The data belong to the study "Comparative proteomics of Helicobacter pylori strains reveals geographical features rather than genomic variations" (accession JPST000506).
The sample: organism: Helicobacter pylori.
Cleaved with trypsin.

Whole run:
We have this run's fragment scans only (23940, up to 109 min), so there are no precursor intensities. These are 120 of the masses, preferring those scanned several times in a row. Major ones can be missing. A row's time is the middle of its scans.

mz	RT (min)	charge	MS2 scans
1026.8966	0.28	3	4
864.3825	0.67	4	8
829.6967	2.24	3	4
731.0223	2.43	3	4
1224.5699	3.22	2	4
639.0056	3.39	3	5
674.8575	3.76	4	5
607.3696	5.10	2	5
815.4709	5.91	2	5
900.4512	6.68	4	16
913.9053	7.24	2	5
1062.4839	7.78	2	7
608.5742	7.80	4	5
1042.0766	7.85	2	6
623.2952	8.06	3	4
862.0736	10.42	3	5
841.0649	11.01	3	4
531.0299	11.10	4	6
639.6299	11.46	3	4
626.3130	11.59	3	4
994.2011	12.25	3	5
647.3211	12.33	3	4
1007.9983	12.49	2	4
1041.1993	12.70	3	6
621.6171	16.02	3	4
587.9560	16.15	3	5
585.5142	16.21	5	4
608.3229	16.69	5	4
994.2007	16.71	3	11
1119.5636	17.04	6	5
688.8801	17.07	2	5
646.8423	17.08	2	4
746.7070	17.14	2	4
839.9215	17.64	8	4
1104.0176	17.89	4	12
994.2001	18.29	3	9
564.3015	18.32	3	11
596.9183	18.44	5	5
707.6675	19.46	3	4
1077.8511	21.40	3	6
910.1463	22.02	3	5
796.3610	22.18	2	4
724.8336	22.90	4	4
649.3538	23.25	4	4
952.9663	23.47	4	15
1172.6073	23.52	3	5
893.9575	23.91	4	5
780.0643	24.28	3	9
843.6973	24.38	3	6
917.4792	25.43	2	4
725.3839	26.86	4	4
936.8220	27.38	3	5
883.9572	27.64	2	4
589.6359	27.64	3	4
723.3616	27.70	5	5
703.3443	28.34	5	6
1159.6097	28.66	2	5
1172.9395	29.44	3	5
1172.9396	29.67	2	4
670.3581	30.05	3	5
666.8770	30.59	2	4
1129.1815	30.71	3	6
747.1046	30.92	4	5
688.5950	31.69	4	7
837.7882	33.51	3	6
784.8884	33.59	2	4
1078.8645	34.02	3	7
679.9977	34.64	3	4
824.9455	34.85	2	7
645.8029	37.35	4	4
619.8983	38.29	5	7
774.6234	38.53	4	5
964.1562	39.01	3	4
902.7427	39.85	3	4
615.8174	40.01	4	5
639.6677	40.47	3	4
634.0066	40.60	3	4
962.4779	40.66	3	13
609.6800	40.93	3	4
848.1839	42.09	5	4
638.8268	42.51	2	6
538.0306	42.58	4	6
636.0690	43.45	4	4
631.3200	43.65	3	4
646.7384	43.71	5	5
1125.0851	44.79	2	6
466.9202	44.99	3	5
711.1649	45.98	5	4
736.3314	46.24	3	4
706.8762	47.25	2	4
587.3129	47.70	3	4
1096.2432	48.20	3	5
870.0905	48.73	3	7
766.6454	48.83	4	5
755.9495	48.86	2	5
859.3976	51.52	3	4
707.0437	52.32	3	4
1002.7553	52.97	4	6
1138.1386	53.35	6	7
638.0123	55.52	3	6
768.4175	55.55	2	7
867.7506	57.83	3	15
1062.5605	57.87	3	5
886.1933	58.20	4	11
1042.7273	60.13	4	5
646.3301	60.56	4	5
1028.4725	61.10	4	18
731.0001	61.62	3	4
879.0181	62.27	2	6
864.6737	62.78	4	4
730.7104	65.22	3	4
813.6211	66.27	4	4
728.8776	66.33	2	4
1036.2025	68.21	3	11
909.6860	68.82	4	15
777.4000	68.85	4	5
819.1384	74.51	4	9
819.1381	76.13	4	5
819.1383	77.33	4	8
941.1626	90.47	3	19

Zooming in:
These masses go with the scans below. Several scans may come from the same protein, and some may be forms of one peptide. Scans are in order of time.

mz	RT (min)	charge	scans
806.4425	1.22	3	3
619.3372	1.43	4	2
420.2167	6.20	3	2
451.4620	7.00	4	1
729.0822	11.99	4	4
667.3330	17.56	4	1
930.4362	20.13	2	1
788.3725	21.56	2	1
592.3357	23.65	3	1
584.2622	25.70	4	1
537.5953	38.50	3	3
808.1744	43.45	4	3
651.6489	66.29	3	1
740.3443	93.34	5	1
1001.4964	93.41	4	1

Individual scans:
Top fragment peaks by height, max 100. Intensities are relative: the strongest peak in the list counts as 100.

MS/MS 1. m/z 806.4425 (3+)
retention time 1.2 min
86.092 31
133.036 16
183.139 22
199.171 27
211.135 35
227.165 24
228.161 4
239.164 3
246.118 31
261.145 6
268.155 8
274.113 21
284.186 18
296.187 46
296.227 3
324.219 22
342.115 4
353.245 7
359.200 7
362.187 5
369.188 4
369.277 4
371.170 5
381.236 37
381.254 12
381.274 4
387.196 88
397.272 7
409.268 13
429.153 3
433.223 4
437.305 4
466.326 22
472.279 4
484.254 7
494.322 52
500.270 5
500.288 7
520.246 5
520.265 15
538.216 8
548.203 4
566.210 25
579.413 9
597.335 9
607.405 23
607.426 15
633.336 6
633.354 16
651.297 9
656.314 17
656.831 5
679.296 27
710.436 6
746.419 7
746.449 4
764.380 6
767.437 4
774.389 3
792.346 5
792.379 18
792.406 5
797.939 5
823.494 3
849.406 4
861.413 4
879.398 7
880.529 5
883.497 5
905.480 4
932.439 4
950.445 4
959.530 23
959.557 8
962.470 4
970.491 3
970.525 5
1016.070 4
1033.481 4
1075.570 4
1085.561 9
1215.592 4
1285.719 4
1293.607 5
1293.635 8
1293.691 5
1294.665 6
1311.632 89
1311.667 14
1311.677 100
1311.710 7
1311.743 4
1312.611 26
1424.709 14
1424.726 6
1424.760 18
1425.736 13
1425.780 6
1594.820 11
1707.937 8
Ions assigned:
m/z 520.265: y5
m/z 633.354: y6
m/z 746.449: y7
m/z 883.497: y8
m/z 970.525: y9
m/z 1085.561: y10
m/z 1311.667: y12
m/z 1424.726: y13
m/z 1594.820: y15
m/z 797.939: y15++
m/z 1707.937: y16
m/z 959.530: y18++
m/z 1016.070: y19++
m/z 500.288: b4
m/z 597.335: b5
m/z 710.436: b6
m/z 880.529: b8
m/z 1293.635: y12-H2O
Best match: ILC[Carbamidomethyl]LPLIGIIPEDSHIISATNK
Certainty: strong, 90%
Source protein: a variant or close relative of Septum site-determining protein MinD (minD, O25098)

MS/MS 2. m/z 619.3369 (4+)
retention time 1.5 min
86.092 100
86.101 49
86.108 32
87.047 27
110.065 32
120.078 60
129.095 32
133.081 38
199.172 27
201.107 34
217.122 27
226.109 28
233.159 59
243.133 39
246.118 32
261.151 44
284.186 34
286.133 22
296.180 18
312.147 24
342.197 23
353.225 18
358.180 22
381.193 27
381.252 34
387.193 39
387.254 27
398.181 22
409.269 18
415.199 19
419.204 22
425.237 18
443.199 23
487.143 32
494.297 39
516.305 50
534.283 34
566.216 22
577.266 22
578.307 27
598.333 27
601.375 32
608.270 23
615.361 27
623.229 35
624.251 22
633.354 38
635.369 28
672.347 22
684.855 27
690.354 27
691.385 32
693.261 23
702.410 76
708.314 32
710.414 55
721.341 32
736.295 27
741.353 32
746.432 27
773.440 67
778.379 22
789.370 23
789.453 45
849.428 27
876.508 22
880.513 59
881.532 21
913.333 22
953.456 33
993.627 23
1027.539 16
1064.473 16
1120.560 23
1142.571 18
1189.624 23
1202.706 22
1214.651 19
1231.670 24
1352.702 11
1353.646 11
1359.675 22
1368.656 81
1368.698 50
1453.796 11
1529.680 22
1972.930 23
Ions assigned:
m/z 261.151: y2
m/z 217.122: y4++
m/z 633.354: y6
m/z 746.432: y7
m/z 1027.539: y9
m/z 1142.571: y10
m/z 1368.656: y12
m/z 684.855: y12++
m/z 710.414: b6
m/z 880.513: b8
m/z 993.627: b9
Best match: ILC[Carbamidomethyl]LPLIGIIPEDSH[Carbamidomethyl]IISATNK
Certainty: very weak, 35%
Source protein: a variant or close relative of Septum site-determining protein MinD (minD, O25098), if the peptide is right

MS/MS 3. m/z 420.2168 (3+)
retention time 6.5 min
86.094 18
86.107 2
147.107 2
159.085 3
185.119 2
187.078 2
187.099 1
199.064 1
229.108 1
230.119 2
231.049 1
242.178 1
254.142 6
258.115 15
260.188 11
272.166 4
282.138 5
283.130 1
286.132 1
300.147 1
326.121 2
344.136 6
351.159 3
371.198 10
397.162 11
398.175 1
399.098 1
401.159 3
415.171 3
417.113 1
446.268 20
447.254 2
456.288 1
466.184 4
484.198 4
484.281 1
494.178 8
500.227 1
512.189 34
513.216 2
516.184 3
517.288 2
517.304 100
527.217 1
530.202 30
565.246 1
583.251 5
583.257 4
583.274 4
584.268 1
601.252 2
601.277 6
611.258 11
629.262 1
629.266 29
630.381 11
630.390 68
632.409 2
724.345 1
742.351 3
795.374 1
Ions assigned:
m/z 446.268: y3
m/z 517.304: y4
m/z 630.390: y5
m/z 300.147: b3
m/z 415.171: b4
m/z 530.202: b5
m/z 629.266: b6
m/z 742.351: b7
m/z 282.138: b3-H2O
m/z 397.162: b4-H2O
m/z 512.189: b5-H2O
m/z 611.258: b6-H2O
m/z 724.345: b7-H2O
m/z 795.374: b8-H2O
m/z 601.277: a6
m/z 401.159: internal GLDD
m/z 484.281: internal IAWI
m/z 86.094: Imm-L/I
Best match: EGLDDVIAWIK
Certainty: strong, 90%
Source protein: Urease accessory protein UreG (ureG, Q9ZMZ7)

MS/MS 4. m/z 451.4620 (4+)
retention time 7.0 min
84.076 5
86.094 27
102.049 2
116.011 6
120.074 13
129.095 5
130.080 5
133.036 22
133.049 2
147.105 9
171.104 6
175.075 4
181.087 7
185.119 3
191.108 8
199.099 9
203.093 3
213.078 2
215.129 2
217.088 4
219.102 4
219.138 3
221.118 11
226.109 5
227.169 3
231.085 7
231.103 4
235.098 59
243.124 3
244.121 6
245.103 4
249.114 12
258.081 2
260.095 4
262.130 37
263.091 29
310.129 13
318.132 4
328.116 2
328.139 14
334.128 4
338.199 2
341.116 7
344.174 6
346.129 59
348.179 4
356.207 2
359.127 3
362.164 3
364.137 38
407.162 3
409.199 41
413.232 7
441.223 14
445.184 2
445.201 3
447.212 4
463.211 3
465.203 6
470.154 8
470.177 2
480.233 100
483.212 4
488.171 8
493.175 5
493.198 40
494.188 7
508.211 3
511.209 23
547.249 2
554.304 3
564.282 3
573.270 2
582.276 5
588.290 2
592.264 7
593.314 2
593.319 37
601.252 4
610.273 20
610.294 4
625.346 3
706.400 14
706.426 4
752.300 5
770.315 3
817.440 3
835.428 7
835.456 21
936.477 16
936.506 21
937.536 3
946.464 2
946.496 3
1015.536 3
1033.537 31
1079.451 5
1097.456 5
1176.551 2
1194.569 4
Ions assigned:
m/z 593.319: y5
m/z 706.426: y6
m/z 835.456: y7
m/z 936.506: y8
m/z 1033.537: y9
m/z 511.209: b4
m/z 610.294: b5
m/z 770.315: b6
m/z 1097.456: b9
m/z 463.211: y4-NH3
m/z 817.440: y7-H2O
m/z 1015.536: y9-H2O
m/z 1176.551: y10-NH3
m/z 588.290: y10-H2O++
m/z 835.428: y14-H2O++
m/z 752.300: b6-H2O
m/z 1079.451: b9-H2O
m/z 447.212: p-NH3++++
m/z 86.094: Imm-L/I
Best match: DFTFVC[Carbamidomethyl]PTEIIAFDK
Certainty: very strong, 99%
Source protein: Alkyl hydroperoxide reductase C (ahpC, P21762)

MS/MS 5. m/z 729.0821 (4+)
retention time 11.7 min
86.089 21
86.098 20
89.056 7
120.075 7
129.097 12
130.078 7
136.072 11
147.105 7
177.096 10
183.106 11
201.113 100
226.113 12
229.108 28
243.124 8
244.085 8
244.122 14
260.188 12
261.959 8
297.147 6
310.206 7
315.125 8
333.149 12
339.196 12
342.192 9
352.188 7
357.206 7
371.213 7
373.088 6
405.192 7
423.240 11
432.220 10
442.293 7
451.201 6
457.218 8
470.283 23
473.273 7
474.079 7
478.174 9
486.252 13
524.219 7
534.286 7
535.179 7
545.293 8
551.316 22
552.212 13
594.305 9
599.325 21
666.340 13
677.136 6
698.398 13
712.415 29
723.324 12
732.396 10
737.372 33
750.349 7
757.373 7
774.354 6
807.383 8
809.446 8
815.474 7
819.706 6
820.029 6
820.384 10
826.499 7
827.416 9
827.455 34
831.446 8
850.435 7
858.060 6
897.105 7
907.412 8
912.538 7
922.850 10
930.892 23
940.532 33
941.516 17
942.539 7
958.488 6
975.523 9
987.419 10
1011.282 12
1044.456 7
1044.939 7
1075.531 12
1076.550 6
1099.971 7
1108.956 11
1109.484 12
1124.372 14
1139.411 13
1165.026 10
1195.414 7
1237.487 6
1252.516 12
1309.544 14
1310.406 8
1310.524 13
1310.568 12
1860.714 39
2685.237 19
Ions assigned: nothing assigned
Best match: no reliable match

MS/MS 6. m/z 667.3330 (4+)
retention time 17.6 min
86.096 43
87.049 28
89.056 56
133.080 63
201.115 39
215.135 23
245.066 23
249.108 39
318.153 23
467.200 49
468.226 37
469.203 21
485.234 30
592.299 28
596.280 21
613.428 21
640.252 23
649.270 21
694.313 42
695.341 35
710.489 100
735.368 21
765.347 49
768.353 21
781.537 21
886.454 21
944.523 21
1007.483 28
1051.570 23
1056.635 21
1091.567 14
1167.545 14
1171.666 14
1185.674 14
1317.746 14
Ions assigned:
m/z 613.428: y5
m/z 710.489: y6
m/z 781.537: y7
m/z 1056.635: y10
m/z 467.200: b4
m/z 694.313: b6
m/z 1007.483: b9
m/z 1167.545: b10
m/z 886.454: y16-NH3++
m/z 1091.567: y20-H2O++
m/z 86.096: Imm-L/I
Best match: [Gln->pyro-Glu]-QHAFLNALEC[Carbamidomethyl]ESLNSTSAPILLVR
Certainty: strong, 90%
Source protein: a variant or close relative of Carbamoyltransferase (B0X56_08895, A0ABD6QUS3)

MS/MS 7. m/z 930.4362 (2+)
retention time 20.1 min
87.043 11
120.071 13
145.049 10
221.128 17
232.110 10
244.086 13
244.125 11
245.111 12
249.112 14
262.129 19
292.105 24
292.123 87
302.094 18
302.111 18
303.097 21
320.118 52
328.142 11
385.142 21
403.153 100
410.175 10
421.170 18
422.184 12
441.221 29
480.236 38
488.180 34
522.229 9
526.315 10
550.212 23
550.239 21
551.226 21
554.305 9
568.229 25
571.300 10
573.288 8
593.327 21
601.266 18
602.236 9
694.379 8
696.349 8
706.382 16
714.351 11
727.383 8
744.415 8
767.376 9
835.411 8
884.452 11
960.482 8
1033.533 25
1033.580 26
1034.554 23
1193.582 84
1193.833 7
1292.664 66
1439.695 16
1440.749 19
Ions assigned:
m/z 593.327: y5
m/z 1193.582: y10
m/z 1292.664: y11
m/z 320.118: b2
m/z 421.170: b3
m/z 568.229: b4
m/z 244.125: y2-H2O
m/z 245.111: y2-NH3
m/z 835.411: y14-H2O++
m/z 302.111: b2-H2O
m/z 403.153: b3-H2O
m/z 550.239: b4-H2O
m/z 488.180: internal C[Carbamidomethyl]PTE
Best match: [Carbamidomethyl]-DFTFVC[Carbamidomethyl]PTEIIAFDK
Certainty: very weak, 30%
Next best: D[Carbamidomethyl]FTFVC[Carbamidomethyl]PTEIIAFDK [very weak, 10%]
Source protein: Alkyl hydroperoxide reductase C (ahpC, P21762), if the peptide is right

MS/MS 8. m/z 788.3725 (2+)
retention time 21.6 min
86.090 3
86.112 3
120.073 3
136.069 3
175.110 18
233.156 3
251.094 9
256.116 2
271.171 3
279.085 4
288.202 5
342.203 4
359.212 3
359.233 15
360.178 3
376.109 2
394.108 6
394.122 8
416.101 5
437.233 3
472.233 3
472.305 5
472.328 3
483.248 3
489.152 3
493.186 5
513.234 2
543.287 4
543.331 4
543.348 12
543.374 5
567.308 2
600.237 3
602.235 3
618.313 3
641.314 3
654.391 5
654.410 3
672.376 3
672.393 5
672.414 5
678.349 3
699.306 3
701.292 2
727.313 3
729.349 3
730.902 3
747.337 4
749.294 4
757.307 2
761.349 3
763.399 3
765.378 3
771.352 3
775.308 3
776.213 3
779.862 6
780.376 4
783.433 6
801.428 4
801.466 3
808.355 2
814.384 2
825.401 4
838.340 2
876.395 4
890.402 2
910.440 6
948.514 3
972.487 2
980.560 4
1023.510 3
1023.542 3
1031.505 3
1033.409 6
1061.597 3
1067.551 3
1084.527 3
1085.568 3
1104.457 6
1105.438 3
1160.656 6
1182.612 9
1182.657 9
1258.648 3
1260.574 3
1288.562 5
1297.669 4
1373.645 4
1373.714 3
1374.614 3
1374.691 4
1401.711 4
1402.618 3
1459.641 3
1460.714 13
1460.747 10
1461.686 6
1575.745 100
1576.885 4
Ions assigned:
m/z 288.202: y2
m/z 472.328: y4
m/z 672.414: y6
m/z 1182.657: y10
m/z 1297.669: y11
m/z 1460.747: y12
m/z 394.122: b3
m/z 493.186: b4
m/z 1033.409: b8
m/z 1104.457: b9
m/z 1288.562: b11
m/z 271.171: y2-NH3
m/z 654.391: y6-H2O
m/z 376.109: b3-H2O
m/z 1260.574: a11
m/z 779.862: p-NH3++
Best match: DYDVLFEEAIALR and a sodium ion in place of a proton (+21.982 Da), position not fixed by the fragments
Certainty: strong, 90%
Source protein: Alkyl hydroperoxide reductase C (ahpC, P21762)

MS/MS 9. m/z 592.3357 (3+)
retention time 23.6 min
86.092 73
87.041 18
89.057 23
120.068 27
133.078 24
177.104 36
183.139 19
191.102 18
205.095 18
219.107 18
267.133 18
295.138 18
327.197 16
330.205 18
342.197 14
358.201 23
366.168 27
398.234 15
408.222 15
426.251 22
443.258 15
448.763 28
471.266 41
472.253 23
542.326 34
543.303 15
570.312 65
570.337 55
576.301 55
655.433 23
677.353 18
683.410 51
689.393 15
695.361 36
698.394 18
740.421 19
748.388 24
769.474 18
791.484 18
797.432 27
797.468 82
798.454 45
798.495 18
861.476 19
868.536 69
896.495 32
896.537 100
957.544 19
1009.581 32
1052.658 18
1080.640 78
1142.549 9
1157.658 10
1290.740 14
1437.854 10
Ions assigned:
m/z 120.068: y1
m/z 191.102: y2
m/z 471.266: b5
m/z 570.337: b6
m/z 683.410: b7
m/z 797.468: b9
m/z 896.537: b10
m/z 448.763: b10++
m/z 1080.640: b12
m/z 1437.854: b15
m/z 677.353: y6-H2O
m/z 748.388: y7-H2O
m/z 861.476: y8-H2O
m/z 868.536: a10
m/z 1052.658: a12
Best match: RSGGIVIGGVIAPIFFAT
Certainty: very strong, 99%
Source protein: Aconitate hydratase B (acnB, P56418)

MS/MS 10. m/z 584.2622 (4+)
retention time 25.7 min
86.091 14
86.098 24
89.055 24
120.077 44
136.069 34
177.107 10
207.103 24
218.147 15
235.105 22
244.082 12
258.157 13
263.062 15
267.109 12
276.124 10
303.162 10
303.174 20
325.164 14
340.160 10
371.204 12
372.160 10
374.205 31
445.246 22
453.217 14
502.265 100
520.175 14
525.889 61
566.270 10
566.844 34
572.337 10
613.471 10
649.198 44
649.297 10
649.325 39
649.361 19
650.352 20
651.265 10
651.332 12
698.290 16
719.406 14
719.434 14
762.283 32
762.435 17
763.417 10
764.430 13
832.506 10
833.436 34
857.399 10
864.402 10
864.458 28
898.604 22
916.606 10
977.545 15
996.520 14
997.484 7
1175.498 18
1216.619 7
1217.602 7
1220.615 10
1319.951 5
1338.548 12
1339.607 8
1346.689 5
Ions assigned:
m/z 303.174: y3
m/z 445.246: y5
m/z 502.265: y6
m/z 762.435: y8
m/z 996.520: y10
m/z 1216.619: y12
m/z 520.175: b4
m/z 762.283: b6
m/z 1175.498: b10
m/z 1338.548: b11
m/z 86.098: Imm-L/I
Best match: M[Oxidation]DEQELINEGYYAIFGAAGAR
Certainty: strong, 90%
Source protein: Aconitate hydratase B (acnB, P56418)

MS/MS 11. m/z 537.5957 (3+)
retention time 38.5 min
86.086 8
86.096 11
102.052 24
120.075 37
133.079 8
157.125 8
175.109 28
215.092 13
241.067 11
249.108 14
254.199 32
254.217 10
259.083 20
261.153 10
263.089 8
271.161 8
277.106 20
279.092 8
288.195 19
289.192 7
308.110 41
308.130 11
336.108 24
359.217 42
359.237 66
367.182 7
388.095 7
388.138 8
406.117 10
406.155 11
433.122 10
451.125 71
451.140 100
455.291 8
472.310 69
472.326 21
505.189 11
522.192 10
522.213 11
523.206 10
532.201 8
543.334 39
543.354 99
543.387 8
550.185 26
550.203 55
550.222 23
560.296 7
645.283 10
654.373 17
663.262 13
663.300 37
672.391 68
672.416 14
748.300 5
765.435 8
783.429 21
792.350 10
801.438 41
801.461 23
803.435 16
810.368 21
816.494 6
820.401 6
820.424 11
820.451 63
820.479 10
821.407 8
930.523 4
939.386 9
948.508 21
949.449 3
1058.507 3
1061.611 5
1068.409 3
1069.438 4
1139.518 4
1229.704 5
Ions assigned:
m/z 359.237: y3
m/z 472.326: y4
m/z 543.354: y5
m/z 672.416: y6
m/z 801.438: y7
m/z 948.508: y8
m/z 1061.611: y9
m/z 279.092: b2
m/z 451.140: b3
m/z 550.222: b4
m/z 663.300: b5
m/z 810.368: b6
m/z 455.291: y4-NH3
m/z 783.429: y7-H2O
m/z 532.201: b4-H2O
m/z 645.283: b5-H2O
m/z 792.350: b6-H2O
m/z 86.096: Imm-L/I
Best match: DYD[Carbamidomethyl]VLFEEAIALR
Certainty: weak, 45%
Next best: [Carbamidomethyl]-DYDVLFEEAIALR [very weak, 20%]; D[Carbamidomethyl]YDVLFEEAIALR [very weak, 10%]
Source protein: Alkyl hydroperoxide reductase C (ahpC, P21762), if the peptide is right

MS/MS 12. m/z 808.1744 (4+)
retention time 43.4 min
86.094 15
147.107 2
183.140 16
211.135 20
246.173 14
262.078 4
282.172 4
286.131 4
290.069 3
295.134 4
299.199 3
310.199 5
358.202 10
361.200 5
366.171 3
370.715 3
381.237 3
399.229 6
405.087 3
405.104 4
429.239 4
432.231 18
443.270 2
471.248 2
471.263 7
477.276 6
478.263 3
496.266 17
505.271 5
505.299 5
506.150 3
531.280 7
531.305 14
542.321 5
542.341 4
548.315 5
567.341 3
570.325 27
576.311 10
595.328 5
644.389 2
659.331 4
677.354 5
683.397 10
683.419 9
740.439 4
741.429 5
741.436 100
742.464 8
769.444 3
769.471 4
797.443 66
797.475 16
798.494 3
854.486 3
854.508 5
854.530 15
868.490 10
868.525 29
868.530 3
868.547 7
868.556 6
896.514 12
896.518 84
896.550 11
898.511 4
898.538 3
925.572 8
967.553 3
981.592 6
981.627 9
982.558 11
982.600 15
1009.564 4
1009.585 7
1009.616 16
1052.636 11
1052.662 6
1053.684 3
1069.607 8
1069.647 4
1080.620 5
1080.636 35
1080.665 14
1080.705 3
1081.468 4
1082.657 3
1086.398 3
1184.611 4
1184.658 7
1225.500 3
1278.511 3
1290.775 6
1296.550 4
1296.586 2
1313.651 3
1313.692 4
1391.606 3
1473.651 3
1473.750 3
Relative to scan 9, the neutral mass is about 1454.68 Da heavier. Shared peaks include that scan's b5, b6, b7, b9 and b10.
Ions assigned:
m/z 531.305: y5
m/z 644.389: y6
m/z 741.436: y7
m/z 854.530: y8
m/z 925.572: y9
m/z 982.600: y10
m/z 1069.607: y11
m/z 1184.658: y12
m/z 1313.692: y13
m/z 1473.750: y14
m/z 471.263: b5
m/z 570.325: b6
m/z 683.419: b7
m/z 740.439: b8
m/z 797.475: b9
m/z 399.229: b9++
m/z 896.518: b10
m/z 1009.616: b11
m/z 1080.665: b12
m/z 1290.775: b14
m/z 443.270: a5
m/z 542.341: a6
m/z 868.530: a10
m/z 405.104: internal C[Carbamidomethyl]ED
m/z 506.150: internal TC[Carbamidomethyl]ED
m/z 86.094: Imm-L/I
Best match: RSGGIVIGGVIAPIFFATC[Carbamidomethyl]EDSGALPIVADVK
Certainty: very strong, 99%
Source protein: Aconitate hydratase B (acnB, P56418)

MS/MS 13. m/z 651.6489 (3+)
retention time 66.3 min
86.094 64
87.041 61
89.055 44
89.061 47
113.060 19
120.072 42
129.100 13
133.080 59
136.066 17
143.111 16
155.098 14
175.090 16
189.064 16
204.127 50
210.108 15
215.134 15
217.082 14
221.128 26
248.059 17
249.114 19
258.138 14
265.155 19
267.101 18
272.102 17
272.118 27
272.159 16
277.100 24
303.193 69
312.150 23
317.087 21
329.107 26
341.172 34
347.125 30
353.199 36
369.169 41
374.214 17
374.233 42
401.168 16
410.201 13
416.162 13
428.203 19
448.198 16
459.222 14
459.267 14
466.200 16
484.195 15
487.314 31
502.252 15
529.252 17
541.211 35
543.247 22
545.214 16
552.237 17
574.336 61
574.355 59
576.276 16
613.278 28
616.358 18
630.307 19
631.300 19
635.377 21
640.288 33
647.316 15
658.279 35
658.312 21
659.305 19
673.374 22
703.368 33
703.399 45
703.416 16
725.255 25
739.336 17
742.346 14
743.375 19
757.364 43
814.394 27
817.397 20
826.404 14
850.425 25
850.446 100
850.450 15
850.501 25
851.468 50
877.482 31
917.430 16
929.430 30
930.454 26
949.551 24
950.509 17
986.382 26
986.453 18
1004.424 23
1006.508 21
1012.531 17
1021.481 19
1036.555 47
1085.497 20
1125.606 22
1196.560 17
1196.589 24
Ions assigned: nothing assigned
Best match: not identified

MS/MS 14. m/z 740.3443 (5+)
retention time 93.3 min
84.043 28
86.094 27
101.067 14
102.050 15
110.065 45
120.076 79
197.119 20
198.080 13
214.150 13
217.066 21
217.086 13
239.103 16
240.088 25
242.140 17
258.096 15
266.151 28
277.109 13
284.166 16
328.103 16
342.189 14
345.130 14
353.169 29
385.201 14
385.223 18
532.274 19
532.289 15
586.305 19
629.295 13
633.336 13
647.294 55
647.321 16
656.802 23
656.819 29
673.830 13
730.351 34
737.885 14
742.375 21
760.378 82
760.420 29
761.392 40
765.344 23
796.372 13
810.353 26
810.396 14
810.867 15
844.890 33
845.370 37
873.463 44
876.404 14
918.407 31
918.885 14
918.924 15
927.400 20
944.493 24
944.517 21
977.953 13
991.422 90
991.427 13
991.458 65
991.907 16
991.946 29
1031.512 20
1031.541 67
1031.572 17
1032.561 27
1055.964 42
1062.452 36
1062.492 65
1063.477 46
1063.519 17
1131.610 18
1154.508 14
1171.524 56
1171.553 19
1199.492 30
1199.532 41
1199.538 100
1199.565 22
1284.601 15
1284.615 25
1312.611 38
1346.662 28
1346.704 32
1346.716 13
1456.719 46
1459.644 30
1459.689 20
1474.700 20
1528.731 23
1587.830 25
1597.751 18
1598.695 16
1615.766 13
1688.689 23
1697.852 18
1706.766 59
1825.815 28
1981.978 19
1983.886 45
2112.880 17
Ions assigned:
m/z 284.166: y2
m/z 647.321: y5
m/z 944.517: y8
m/z 1031.541: y9
m/z 1346.704: y12
m/z 737.885: y13++
m/z 1587.830: y14
m/z 385.223: b3
m/z 532.289: b4
m/z 633.336: b5
m/z 761.392: b6
m/z 876.404: b7
m/z 991.458: b8
m/z 1062.492: b9
m/z 1199.538: b10
m/z 1312.611: b11
m/z 656.819: b11++
m/z 1459.689: b12
m/z 730.351: b12++
m/z 810.353: b13++
m/z 1706.766: b14
m/z 927.400: b15++
m/z 991.946: b16++
m/z 1055.964: b17++
m/z 1284.601: b21++
m/z 629.295: y5-H2O
m/z 742.375: y6-H2O
m/z 1456.719: y13-H2O
m/z 1697.852: y15-H2O
m/z 1031.512: y18-NH3++
m/z 844.890: b14-H2O++
m/z 845.370: b14-NH3++
m/z 918.407: b15-H2O++
m/z 1171.553: a10
m/z 86.094: Imm-L/I
Best match: VREFTQDDAHIFC[Carbamidomethyl]SFEQIQSEVSAILDFTHK
Certainty: very strong, 99%
Source protein: Threonine--tRNA ligase (thrS, P56071)

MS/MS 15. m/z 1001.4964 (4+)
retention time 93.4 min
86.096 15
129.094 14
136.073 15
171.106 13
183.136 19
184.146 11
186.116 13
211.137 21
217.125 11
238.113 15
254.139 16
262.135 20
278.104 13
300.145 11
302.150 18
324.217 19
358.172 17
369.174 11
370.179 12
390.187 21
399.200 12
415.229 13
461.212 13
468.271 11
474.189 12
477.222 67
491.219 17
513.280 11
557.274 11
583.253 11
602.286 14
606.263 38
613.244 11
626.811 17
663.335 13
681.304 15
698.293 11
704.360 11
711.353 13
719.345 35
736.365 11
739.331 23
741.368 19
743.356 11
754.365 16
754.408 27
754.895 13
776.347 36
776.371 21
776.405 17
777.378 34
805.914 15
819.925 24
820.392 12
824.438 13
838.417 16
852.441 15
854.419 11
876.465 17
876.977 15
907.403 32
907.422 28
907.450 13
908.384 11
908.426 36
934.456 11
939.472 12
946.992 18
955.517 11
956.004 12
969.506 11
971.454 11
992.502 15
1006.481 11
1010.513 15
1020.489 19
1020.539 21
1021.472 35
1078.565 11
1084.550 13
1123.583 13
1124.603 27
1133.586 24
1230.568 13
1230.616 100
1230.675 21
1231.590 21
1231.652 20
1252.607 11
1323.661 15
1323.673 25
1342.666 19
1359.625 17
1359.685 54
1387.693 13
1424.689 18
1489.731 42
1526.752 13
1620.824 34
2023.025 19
Ions assigned:
m/z 262.135: y2
m/z 477.222: y4
m/z 606.263: y5
m/z 719.345: y6
m/z 776.371: y7
m/z 907.422: y8
m/z 1020.489: y9
m/z 1133.586: y10
m/z 1230.616: y11
m/z 1359.685: y12
m/z 186.116: b3++
m/z 602.286: b5
m/z 370.179: b6++
m/z 852.441: b7
m/z 939.472: b8
m/z 1010.513: b9
m/z 1123.583: b10
m/z 1252.607: b11
m/z 626.811: b11++
m/z 1323.673: b12
m/z 1424.689: b13
m/z 819.925: b15++
m/z 876.465: b16++
m/z 955.517: b18++
m/z 1342.666: y12-NH3
m/z 992.502: b9-H2O
m/z 704.360: b13-NH3++
m/z 754.365: b14-H2O++
m/z 1620.824: b15-H2O
m/z 946.992: b18-NH3++
m/z 2023.025: b19-H2O
m/z 824.438: a7
m/z 302.150: internal MLG
m/z 86.096: Imm-L/I
m/z 136.073: Imm-Y
Best match: KLEC[Carbamidomethyl]AHISALEATTLLGTMLGGYNVEPLIMGLESQDK
Certainty: very strong, 99%
Source protein: a variant or close relative of Aconitate hydratase B (acnB, P56418)

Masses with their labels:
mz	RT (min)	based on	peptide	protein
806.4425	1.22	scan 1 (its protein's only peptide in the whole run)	ILC[Carbamidomethyl]LPLIGIIPEDSHIISATNK	a variant or close relative of minD (rests on one peptide)
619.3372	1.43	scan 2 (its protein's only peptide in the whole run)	ILC[Carbamidomethyl]LPLIGIIPEDSH[Carbamidomethyl]IISATNK (only a guess)	a variant or close relative of minD, if the peptide is right (rests on one peptide)
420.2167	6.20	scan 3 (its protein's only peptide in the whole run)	EGLDDVIAWIK	ureG (rests on one peptide)
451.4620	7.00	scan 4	DFTFVC[Carbamidomethyl]PTEIIAFDK	ahpC
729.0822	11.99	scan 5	unknown	-
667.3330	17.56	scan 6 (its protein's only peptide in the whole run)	[Gln->pyro-Glu]-QHAFLNALEC[Carbamidomethyl]ESLNSTSAPILLVR	a variant or close relative of Carbamoyltransferase (A0ABD6QUS3) (rests on one peptide)
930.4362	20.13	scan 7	[Carbamidomethyl]-DFTFVC[Carbamidomethyl]PTEIIAFDK (only a guess)	ahpC, if the peptide is right
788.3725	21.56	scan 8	DYDVLFEEAIALR plus a sodium ion in place of a proton (+21.982 Da), site not determined	ahpC
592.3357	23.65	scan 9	RSGGIVIGGVIAPIFFAT	acnB
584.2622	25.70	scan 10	M[Oxidation]DEQELINEGYYAIFGAAGAR	acnB
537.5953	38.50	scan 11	DYD[Carbamidomethyl]VLFEEAIALR (only a guess)	ahpC, if the peptide is right
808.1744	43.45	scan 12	RSGGIVIGGVIAPIFFATC[Carbamidomethyl]EDSGALPIVADVK	acnB
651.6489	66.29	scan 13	unknown	-
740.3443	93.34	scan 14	VREFTQDDAHIFC[Carbamidomethyl]SFEQIQSEVSAILDFTHK	thrS
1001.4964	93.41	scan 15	KLEC[Carbamidomethyl]AHISALEATTLLGTMLGGYNVEPLIMGLESQDK	a variant or close relative of acnB

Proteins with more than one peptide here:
- Scans 4 and 8: 2 peptides of Alkyl hydroperoxide reductase C (ahpC, P21762). These scans cover residues 44-58 and 112-124 of its 198 residues. Scans 7 and 11 may belong here too.
- Scans 9, 10, 12 and 15: 4 peptides of Aconitate hydratase B (acnB, P56418) or of its close relatives.